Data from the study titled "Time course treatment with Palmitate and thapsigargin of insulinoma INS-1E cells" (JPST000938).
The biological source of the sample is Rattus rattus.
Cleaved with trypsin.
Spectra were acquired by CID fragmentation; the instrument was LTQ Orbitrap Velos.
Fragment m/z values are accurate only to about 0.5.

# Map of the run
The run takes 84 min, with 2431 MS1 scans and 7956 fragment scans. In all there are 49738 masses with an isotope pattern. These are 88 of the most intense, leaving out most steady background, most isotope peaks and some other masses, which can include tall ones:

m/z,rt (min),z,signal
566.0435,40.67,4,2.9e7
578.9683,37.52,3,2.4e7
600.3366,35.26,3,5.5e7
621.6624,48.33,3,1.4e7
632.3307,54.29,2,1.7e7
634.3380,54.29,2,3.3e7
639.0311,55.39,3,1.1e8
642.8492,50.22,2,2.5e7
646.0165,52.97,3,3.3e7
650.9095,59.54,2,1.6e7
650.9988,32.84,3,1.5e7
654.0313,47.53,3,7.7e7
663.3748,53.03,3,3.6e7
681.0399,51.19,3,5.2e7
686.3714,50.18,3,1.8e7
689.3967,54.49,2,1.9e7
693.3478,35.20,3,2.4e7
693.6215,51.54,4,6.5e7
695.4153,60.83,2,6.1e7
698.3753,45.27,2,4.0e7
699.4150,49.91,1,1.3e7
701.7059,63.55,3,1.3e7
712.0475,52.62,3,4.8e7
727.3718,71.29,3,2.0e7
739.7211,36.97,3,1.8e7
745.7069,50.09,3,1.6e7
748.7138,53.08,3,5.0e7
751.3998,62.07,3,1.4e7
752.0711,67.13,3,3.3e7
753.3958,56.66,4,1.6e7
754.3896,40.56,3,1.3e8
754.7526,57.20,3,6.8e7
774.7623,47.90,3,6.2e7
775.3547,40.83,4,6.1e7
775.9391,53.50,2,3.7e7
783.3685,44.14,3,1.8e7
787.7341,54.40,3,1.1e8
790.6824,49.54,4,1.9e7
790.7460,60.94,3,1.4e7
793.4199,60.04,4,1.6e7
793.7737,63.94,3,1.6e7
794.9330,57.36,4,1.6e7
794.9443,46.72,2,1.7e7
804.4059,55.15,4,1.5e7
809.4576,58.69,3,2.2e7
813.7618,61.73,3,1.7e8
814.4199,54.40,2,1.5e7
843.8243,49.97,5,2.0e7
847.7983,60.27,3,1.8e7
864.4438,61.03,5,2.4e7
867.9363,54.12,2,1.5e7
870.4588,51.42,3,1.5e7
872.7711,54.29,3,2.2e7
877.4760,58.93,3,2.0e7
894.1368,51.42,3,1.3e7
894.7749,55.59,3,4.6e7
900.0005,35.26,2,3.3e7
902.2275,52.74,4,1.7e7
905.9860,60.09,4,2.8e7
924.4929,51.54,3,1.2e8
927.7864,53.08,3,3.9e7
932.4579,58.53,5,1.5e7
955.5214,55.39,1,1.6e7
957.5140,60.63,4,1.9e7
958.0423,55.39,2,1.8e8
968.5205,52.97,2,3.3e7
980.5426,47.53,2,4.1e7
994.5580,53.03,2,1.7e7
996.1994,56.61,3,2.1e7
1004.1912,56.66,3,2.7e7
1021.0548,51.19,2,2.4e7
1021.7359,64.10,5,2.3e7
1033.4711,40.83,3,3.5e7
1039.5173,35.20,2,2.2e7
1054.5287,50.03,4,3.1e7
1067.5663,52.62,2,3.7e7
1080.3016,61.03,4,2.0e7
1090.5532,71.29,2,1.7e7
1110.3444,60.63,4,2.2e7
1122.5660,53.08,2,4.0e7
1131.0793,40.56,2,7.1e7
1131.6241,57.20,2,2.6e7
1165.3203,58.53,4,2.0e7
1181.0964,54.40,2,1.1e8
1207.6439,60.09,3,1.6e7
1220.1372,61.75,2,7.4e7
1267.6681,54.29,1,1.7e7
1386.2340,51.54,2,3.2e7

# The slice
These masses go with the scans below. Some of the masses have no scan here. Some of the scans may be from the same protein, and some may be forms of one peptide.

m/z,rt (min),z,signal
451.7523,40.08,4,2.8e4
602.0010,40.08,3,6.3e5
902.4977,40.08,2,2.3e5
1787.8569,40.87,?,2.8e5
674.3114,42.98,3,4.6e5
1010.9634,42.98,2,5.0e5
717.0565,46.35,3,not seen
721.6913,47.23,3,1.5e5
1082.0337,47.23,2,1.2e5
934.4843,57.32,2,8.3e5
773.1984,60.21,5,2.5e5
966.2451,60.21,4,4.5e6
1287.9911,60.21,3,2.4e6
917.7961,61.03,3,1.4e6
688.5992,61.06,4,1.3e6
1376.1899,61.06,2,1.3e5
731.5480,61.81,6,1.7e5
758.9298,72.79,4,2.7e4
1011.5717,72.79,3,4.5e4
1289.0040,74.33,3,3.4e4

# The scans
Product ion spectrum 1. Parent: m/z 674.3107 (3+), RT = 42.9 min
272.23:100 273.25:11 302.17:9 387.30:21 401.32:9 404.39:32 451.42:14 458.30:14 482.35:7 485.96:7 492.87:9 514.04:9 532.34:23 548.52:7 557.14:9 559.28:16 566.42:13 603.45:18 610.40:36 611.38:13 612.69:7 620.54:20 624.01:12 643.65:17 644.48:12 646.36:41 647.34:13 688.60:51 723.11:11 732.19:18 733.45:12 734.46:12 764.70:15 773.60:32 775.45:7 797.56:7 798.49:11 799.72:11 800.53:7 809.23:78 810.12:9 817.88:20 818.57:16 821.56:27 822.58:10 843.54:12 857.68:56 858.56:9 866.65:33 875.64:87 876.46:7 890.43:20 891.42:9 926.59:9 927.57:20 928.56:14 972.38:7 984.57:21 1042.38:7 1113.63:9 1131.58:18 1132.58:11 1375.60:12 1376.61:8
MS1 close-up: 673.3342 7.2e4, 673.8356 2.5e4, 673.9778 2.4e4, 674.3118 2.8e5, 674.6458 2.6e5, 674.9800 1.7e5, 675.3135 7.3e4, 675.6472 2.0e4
Peptide call: [iTRAQ8plex]-VQAW[Dioxidation]YM[Oxidation]DESTADPR (90%)
Ion assignments: {"272.23": "y2", "387.30": "y3", "458.30": "y4", "559.28": "y5", "646.36": "y6", "775.45": "y7", "890.43": "y8", "404.39": "b1", "532.34": "b2", "603.45": "b3", "821.56": "b4", "984.57": "b5", "1131.58": "b6", "624.01": "b7 2+", "1375.60": "b8", "688.60": "b8 2+", "732.19": "b9 2+", "817.88": "b11 2+", "875.64": "b12 2+", "1113.63": "b6-H2O", "723.11": "b9-H2O 2+", "773.60": "b10-H2O 2+", "866.65": "b12-H2O 2+", "809.23": "y13 2+ or b11-H2O 2+", "647.34": "y6 13C", "822.58": "b4 13C", "891.42": "y8 13C", "1132.58": "b6 13C", "1376.61": "b8 13C"}

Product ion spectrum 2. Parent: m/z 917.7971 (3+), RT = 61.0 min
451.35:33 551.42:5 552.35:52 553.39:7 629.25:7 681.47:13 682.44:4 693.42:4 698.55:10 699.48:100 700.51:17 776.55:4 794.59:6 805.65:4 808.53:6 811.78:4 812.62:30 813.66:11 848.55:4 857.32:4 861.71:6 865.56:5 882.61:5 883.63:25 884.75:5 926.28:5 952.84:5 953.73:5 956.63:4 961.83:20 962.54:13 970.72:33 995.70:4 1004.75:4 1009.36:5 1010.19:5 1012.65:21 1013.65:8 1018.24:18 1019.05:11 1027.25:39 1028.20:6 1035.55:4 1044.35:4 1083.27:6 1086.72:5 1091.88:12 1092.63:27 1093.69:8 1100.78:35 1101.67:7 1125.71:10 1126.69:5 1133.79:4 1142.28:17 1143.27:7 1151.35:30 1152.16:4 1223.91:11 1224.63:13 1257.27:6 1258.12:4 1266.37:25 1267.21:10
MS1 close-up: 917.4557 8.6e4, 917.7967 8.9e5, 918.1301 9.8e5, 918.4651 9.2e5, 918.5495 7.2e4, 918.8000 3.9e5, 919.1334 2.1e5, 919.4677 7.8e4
Peptide call: LHDVNNDGFLDEQELEALFTK[iTRAQ8plex] (99%)
Ion assignments: {"451.35": "y1", "552.35": "y2", "699.48": "y3", "812.62": "y4", "883.63": "y5", "1012.65": "y6", "1125.71": "y7", "693.42": "b6", "808.53": "b7", "970.72": "b17 2+", "1027.25": "b18 2+", "1100.78": "b19 2+", "1151.35": "b20 2+", "681.47": "y3-H2O", "794.59": "y4-H2O", "1018.24": "b18-H2O 2+", "1142.28": "b20-H2O 2+", "553.39": "y2 13C", "700.51": "y3 13C", "813.66": "y4 13C", "884.75": "y5 13C", "1013.65": "y6 13C", "1126.69": "y7 13C"}

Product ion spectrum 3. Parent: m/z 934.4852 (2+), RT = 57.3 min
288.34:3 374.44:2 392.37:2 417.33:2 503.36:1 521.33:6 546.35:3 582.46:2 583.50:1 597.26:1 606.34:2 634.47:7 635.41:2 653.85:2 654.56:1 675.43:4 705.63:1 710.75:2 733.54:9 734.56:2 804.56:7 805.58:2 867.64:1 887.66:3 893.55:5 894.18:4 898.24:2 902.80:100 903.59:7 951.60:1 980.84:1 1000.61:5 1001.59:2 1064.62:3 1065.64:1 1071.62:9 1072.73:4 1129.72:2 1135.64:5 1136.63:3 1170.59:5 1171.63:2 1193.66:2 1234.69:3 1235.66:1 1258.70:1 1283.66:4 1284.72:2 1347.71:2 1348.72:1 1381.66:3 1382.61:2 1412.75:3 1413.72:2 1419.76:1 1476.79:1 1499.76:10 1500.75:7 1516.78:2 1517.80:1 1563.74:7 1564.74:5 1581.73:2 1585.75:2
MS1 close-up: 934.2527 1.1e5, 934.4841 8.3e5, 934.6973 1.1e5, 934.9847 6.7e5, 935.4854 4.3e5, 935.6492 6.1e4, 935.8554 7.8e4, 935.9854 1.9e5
Peptide call: [iTRAQ8plex]-SELVAM[Oxidation]LEEEELR (99%)
Ion assignments: {"288.34": "y2", "417.33": "y3", "546.35": "y4", "675.43": "y5", "1135.64": "y9", "1234.69": "y10", "521.33": "b2", "634.47": "b3", "733.54": "b4", "951.60": "b6", "635.41": "b3 13C", "734.56": "b4 13C", "1136.63": "y9 13C", "1235.66": "y10 13C"}

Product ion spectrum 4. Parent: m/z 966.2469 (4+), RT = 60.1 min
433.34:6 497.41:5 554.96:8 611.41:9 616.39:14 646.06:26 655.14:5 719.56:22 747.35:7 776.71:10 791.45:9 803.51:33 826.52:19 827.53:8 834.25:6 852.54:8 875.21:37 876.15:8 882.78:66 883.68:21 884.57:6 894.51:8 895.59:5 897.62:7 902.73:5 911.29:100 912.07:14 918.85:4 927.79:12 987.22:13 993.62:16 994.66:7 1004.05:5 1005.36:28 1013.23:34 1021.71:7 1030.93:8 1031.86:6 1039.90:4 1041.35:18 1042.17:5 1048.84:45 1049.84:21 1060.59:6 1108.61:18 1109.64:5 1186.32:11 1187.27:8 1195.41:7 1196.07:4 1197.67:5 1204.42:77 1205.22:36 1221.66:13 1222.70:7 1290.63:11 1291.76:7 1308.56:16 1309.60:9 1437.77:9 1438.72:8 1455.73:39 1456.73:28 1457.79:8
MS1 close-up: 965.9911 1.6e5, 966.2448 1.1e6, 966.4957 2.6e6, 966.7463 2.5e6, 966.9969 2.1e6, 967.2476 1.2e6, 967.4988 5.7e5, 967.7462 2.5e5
Peptide call: [iTRAQ8plex]-QQADFVDLSFPTISSTGPN[Deamidated]GAIIHYAPIPETNR (85%)
Ion assignments: {"616.39": "y5", "826.52": "y7", "897.62": "y8", "1060.59": "y9", "1197.67": "y10", "776.71": "y14 2+", "882.78": "y16 2+", "911.29": "y17 2+", "1005.36": "y19 2+", "1048.84": "y20 2+", "1204.42": "y23 2+", "803.51": "y23 3+", "433.34": "b1", "747.35": "b4", "894.51": "b5", "993.62": "b6", "1108.61": "b7", "554.96": "b7 2+", "1221.66": "b8", "611.41": "b8 2+", "1455.73": "b10", "1021.71": "b16 2+", "1290.63": "b9-H2O", "1437.77": "b10-H2O", "1041.35": "b17-H2O 2+", "827.53": "y7 13C", "895.59": "b5 13C", "994.66": "b6 13C", "1109.64": "b7 13C", "1222.70": "b8 13C", "1456.73": "b10 13C"}

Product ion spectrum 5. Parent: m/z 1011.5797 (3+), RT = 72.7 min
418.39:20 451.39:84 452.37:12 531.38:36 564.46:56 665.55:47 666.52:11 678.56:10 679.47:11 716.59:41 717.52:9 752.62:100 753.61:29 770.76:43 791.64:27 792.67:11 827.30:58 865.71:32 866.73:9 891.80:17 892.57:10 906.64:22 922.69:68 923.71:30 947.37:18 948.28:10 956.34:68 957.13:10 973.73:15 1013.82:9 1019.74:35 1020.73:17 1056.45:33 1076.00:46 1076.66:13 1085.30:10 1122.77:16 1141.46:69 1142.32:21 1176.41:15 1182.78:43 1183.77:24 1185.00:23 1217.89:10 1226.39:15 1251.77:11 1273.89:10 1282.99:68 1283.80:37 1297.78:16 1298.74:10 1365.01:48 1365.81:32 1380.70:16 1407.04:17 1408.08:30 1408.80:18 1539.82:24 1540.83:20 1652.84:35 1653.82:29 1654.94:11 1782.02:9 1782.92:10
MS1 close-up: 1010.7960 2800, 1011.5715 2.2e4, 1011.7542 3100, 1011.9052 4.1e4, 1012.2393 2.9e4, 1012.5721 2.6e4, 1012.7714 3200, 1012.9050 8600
Peptide call: [iTRAQ8plex]-LIFLDLYDNQIEEISGLSTLK[iTRAQ8plex] (90%)
Ion assignments: {"451.39": "y1", "564.46": "y2", "665.55": "y3", "752.62": "y4", "865.71": "y5", "922.69": "y6", "1122.77": "y8", "1251.77": "y9", "418.39": "b1", "531.38": "b2", "678.56": "b3", "791.64": "b4", "906.64": "b5", "1019.74": "b6", "1182.78": "b7", "1297.78": "b8", "1539.82": "b10", "770.76": "b10 2+", "827.30": "b11 2+", "1782.02": "b12", "891.80": "b12 2+", "956.34": "b13 2+", "1056.45": "b15 2+", "1141.46": "b17 2+", "1226.39": "b19-H2O 2+", "1282.99": "b20-H2O 2+", "452.37": "y1 13C", "666.52": "y3 13C", "753.61": "y4 13C", "792.67": "b4 13C", "866.73": "y5 13C", "923.71": "y6 13C", "1020.73": "b6 13C", "1183.77": "b7 13C", "1298.74": "b8 13C", "1540.83": "b10 13C", "1782.92": "b12 13C"}

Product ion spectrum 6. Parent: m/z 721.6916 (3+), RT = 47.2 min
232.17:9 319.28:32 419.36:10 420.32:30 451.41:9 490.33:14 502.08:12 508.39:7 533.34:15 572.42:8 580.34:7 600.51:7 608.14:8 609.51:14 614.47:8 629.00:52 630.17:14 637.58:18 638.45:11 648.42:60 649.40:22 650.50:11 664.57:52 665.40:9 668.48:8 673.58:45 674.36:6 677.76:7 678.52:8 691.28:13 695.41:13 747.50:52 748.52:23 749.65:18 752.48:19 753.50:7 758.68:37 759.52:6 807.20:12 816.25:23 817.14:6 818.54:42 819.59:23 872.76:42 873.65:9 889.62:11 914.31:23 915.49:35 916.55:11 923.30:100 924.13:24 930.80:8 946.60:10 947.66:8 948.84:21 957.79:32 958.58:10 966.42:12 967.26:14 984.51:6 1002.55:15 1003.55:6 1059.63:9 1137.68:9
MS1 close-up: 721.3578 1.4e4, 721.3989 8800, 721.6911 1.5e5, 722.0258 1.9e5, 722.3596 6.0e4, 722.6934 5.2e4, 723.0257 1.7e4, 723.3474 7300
Peptide call: [iTRAQ8plex]-NAFDYSGGTGAAVDLTSGR (99%)
Ion assignments: {"232.17": "y2", "319.28": "y3", "420.32": "y4", "533.34": "y5", "648.42": "y6", "747.50": "y7", "818.54": "y8", "889.62": "y9", "946.60": "y10", "419.36": "b1", "490.33": "b2", "752.48": "b4", "915.49": "b5", "1002.55": "b6", "1059.63": "b7", "673.58": "b11 2+", "758.68": "b13 2+", "816.25": "b14 2+", "923.30": "b16 2+", "966.42": "b17 2+", "572.42": "y13-H2O 2+", "984.51": "b6-H2O", "600.51": "b9-H2O 2+", "629.00": "b10-H2O 2+", "664.57": "b11-H2O 2+", "807.20": "b14-H2O 2+", "957.79": "b17-H2O 2+", "609.51": "b9 2+ or a3", "872.76": "b15 2+ or y18 2+", "649.40": "y6 13C", "748.52": "y7 13C", "753.50": "b4 13C", "819.59": "y8 13C", "916.55": "b5 13C", "947.66": "y10 13C", "1003.55": "b6 13C"}

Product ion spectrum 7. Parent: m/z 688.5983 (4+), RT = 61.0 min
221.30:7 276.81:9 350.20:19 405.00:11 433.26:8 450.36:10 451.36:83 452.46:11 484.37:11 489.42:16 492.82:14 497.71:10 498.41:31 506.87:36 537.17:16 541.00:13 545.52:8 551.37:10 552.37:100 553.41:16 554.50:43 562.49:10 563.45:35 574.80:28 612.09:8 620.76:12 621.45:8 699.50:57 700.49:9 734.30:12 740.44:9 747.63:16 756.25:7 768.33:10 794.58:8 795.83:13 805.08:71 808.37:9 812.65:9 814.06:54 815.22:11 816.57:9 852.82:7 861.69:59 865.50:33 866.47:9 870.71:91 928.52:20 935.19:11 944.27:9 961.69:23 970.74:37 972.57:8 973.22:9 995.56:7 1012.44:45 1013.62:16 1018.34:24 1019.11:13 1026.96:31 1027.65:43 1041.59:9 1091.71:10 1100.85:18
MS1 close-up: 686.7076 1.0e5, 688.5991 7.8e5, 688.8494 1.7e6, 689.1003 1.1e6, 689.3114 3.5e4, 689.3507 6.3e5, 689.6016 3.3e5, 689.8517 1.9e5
Same neutral mass as scan 2, at another charge and at about the same time. Recurring here: that scan's b7, b17 2+, b18 2+, b19 2+, y1, y2, y3 and y4.
Peptide call: LHDVNNDGFLDEQELEALFTK[iTRAQ8plex] (99%)
Ion assignments: {"451.36": "y1", "552.37": "y2", "276.81": "y2 2+", "699.50": "y3", "350.20": "y3 2+", "812.65": "y4", "756.25": "y10 2+", "944.27": "y13 2+", "972.57": "y14 2+", "808.37": "b7", "405.00": "b7 2+", "865.50": "b8", "1012.44": "b9", "563.45": "b10 2+", "620.76": "b11 2+", "970.74": "b17 2+", "1026.96": "b18 2+", "1100.85": "b19 2+", "794.58": "y4-H2O", "747.63": "y10-H2O 2+", "554.50": "b10-H2O 2+", "612.09": "b11-H2O 2+", "740.44": "b13-H2O 2+", "961.69": "b17-H2O 2+", "1091.71": "b19-H2O 2+", "433.26": "b8 2+ or y1-H2O", "506.87": "b9 2+ or y6 2+", "805.08": "b14-H2O 2+ or y11-H2O 2+", "814.06": "y11 2+ or b14 2+", "870.71": "y12 2+ or b15 2+", "935.19": "b16 2+ or y13-H2O 2+", "452.46": "y1 13C", "553.41": "y2 13C", "700.49": "y3 13C", "866.47": "b8 13C", "1013.62": "b9 13C"}

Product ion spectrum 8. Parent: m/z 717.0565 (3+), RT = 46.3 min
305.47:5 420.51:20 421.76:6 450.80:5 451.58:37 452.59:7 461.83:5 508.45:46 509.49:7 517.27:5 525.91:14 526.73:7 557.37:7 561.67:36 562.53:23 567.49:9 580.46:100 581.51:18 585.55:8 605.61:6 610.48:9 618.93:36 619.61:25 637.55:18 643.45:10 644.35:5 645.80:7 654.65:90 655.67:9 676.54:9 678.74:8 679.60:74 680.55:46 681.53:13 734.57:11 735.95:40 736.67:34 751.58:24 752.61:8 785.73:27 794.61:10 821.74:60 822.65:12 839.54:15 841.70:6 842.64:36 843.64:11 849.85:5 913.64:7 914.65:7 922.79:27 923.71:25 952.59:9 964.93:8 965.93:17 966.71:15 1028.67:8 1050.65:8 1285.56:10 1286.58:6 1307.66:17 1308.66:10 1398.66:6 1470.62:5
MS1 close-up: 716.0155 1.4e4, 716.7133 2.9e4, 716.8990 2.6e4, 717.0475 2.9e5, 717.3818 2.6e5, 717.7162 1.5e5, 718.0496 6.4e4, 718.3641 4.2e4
Peptide call: [iTRAQ8plex]-DFINQQADAYVEK[iTRAQ8plex] (90%)
Ion assignments: {"451.58": "y1", "580.46": "y2", "679.60": "y3", "842.64": "y4", "913.64": "y5", "1028.67": "y6", "678.74": "y9 2+", "420.51": "b1", "567.49": "b2", "794.61": "b4", "922.79": "b5", "1050.65": "b6", "525.91": "b6 2+", "561.67": "b7 2+", "618.93": "b8 2+", "1307.66": "b9", "654.65": "b9 2+", "785.73": "b11 2+", "605.61": "y8-H2O 2+", "452.59": "y1 13C", "581.51": "y2 13C", "843.64": "y4 13C", "1308.66": "b9 13C"}

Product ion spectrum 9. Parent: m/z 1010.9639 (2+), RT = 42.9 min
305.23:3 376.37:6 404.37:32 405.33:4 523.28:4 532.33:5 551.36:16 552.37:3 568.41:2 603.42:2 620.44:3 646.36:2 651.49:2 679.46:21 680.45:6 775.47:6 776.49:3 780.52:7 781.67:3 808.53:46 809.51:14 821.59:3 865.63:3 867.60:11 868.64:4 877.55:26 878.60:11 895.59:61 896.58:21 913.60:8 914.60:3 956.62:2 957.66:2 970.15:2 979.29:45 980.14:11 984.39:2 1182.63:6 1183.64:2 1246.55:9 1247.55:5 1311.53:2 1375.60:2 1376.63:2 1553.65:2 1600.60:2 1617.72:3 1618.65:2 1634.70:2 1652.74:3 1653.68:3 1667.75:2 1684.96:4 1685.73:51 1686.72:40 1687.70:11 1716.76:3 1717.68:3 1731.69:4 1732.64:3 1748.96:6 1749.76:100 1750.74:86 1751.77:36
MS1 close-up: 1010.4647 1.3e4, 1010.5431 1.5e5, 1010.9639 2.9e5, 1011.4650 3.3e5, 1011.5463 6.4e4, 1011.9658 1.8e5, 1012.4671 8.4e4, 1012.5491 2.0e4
The same neutral mass as scan 1, at another charge and at about the same time. Recurring here: scan 1's b1, b2, b3, b4, b5, b8, y6 and y7.
Peptide call: [iTRAQ8plex]-VQAW[Dioxidation]YM[Oxidation]DESTADPR (90%)
Ion assignments: {"646.36": "y6", "775.47": "y7", "404.37": "b1", "532.33": "b2", "603.42": "b3", "821.59": "b4", "984.39": "b5", "1246.55": "b7", "1375.60": "b8", "1634.70": "b11", "1749.76": "b12", "1182.63": "y10-H2O", "1600.60": "y13-NH3", "1731.69": "b12-H2O", "376.37": "a1", "956.62": "a5", "405.33": "b1 13C", "776.49": "y7 13C", "1183.64": "y10-H2O 13C", "1247.55": "b7 13C", "1376.63": "b8 13C", "1750.74": "b12 13C"}

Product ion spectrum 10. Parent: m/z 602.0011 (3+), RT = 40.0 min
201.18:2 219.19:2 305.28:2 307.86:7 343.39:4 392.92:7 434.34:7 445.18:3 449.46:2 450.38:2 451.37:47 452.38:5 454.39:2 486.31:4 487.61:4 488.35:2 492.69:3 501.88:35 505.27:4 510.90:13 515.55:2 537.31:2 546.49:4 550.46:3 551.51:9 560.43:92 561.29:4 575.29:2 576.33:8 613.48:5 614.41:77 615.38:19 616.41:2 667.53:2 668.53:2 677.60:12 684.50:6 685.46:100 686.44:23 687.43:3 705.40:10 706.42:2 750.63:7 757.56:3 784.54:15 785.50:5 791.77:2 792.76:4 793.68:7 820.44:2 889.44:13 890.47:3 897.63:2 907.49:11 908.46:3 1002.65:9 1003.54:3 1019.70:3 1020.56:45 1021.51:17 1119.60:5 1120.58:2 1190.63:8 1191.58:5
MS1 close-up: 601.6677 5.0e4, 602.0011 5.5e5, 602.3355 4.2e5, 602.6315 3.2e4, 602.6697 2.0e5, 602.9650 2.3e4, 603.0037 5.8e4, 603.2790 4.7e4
Peptide call: [iTRAQ8plex]-EAAEN[Deamidated]SLVAYK[iTRAQ8plex] (99%)
Ion assignments: {"451.37": "y1", "614.41": "y2", "307.86": "y2 2+", "685.46": "y3", "343.39": "y3 2+", "784.54": "y4", "392.92": "y4 2+", "897.63": "y5", "449.46": "y5 2+", "550.46": "y7 2+", "505.27": "b2", "576.33": "b3", "705.40": "b4", "820.44": "b5", "907.49": "b6", "454.39": "b6 2+", "1020.56": "b7", "510.90": "b7 2+", "1119.60": "b8", "560.43": "b8 2+", "1190.63": "b9", "889.44": "b6-H2O", "501.88": "b7-H2O 2+", "551.51": "b8-H2O 2+", "677.60": "b10 2+ or y10-NH3 2+", "452.38": "y1 13C", "615.38": "y2 13C", "686.44": "y3 13C", "706.42": "b4 13C", "785.50": "y4 13C", "908.46": "b6 13C", "1021.51": "b7 13C", "1120.58": "b8 13C", "1191.58": "b9 13C"}

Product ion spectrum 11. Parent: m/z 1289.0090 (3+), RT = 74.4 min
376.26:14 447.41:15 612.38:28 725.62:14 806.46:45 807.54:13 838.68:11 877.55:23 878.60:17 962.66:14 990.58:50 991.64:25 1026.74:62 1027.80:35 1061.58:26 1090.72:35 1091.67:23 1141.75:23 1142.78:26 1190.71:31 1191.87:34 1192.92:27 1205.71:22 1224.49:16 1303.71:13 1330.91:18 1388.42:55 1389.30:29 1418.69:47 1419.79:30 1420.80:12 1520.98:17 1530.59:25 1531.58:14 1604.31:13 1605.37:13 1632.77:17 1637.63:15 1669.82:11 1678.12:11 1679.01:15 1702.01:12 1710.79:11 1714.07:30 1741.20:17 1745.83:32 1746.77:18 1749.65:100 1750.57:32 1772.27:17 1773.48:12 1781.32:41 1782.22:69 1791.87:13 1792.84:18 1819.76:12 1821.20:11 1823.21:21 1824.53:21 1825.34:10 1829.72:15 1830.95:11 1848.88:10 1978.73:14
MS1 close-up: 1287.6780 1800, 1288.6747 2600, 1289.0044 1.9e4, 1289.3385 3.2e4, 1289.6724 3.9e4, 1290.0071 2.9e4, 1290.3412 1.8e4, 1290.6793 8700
Peptide call: [iTRAQ8plex]-AAFDD[Dehydrated]AIAELDTLSEESYK[iTRAQ8plex]DSTLIM[Oxidation]QLLR (45%); alternatively [iTRAQ8plex]-AAFD[Dehydrated]DAIAELDTLSEESYK[iTRAQ8plex]DSTLIM[Oxidation]QLLR (45%)
These differ only in where the modification sits.
Ion assignments (best match): {"1090.72": "y9", "1205.71": "y10", "1224.49": "y18 2+", "1530.59": "y24 2+", "1745.83": "y28 2+", "376.26": "b1", "447.41": "b2", "806.46": "b5", "877.55": "b6", "990.58": "b7", "1061.58": "b8", "1190.71": "b9", "1303.71": "b10", "1418.69": "b11", "1632.77": "b13", "1848.88": "b15", "1330.91": "b19 2+", "1388.42": "b20 2+", "807.54": "b5 13C", "991.64": "b7 13C", "1091.67": "y9 13C", "1419.79": "b11 13C"}

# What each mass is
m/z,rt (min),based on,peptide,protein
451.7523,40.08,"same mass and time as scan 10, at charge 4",[iTRAQ8plex]-EAAEN[Deamidated]SLVAYK[iTRAQ8plex],Ywhae
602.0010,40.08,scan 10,[iTRAQ8plex]-EAAEN[Deamidated]SLVAYK[iTRAQ8plex],Ywhae
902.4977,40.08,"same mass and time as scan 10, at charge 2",[iTRAQ8plex]-EAAEN[Deamidated]SLVAYK[iTRAQ8plex],Ywhae
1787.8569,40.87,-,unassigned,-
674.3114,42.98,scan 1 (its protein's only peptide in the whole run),[iTRAQ8plex]-VQAW[Dioxidation]YM[Oxidation]DESTADPR,Adi1 (rests on one peptide)
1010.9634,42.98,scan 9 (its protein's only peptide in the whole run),[iTRAQ8plex]-VQAW[Dioxidation]YM[Oxidation]DESTADPR,Adi1 (rests on one peptide)
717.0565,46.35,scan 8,[iTRAQ8plex]-DFINQQADAYVEK[iTRAQ8plex],Scg3
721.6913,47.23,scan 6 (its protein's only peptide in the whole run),[iTRAQ8plex]-NAFDYSGGTGAAVDLTSGR,Pclo (rests on one peptide)
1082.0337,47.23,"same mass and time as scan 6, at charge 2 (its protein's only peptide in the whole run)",[iTRAQ8plex]-NAFDYSGGTGAAVDLTSGR,Pclo (rests on one peptide)
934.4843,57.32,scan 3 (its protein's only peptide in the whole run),[iTRAQ8plex]-SELVAM[Oxidation]LEEEELR,Arl1 (rests on one peptide)
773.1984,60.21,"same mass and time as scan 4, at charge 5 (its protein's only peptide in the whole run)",[iTRAQ8plex]-QQADFVDLSFPTISSTGPN[Deamidated]GAIIHYAPIPETNR,Xpnpep1 (rests on one peptide)
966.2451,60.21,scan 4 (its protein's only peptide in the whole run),[iTRAQ8plex]-QQADFVDLSFPTISSTGPN[Deamidated]GAIIHYAPIPETNR,Xpnpep1 (rests on one peptide)
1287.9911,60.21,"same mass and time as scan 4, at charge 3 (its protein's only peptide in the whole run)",[iTRAQ8plex]-QQADFVDLSFPTISSTGPN[Deamidated]GAIIHYAPIPETNR,Xpnpep1 (rests on one peptide)
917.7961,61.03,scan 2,LHDVNNDGFLDEQELEALFTK[iTRAQ8plex],Nucb2
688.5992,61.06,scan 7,LHDVNNDGFLDEQELEALFTK[iTRAQ8plex],Nucb2
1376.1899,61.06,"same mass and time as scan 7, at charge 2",LHDVNNDGFLDEQELEALFTK[iTRAQ8plex],Nucb2
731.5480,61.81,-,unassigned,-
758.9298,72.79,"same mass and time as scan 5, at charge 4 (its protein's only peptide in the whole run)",[iTRAQ8plex]-LIFLDLYDNQIEEISGLSTLK[iTRAQ8plex],Lrrc49 (rests on one peptide)
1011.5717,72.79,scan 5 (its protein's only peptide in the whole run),[iTRAQ8plex]-LIFLDLYDNQIEEISGLSTLK[iTRAQ8plex],Lrrc49 (rests on one peptide)
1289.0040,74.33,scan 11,[iTRAQ8plex]-AAFDD[Dehydrated]AIAELDTLSEESYK[iTRAQ8plex]DSTLIM[Oxidation]QLLR (site uncertain),Ywhae

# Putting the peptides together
- Scans 10 and 11: 2 peptides of 14-3-3 protein epsilon (Ywhae, P62260, Rattus norvegicus). These scans cover residues 143-153 and 197-225 of its 255 residues.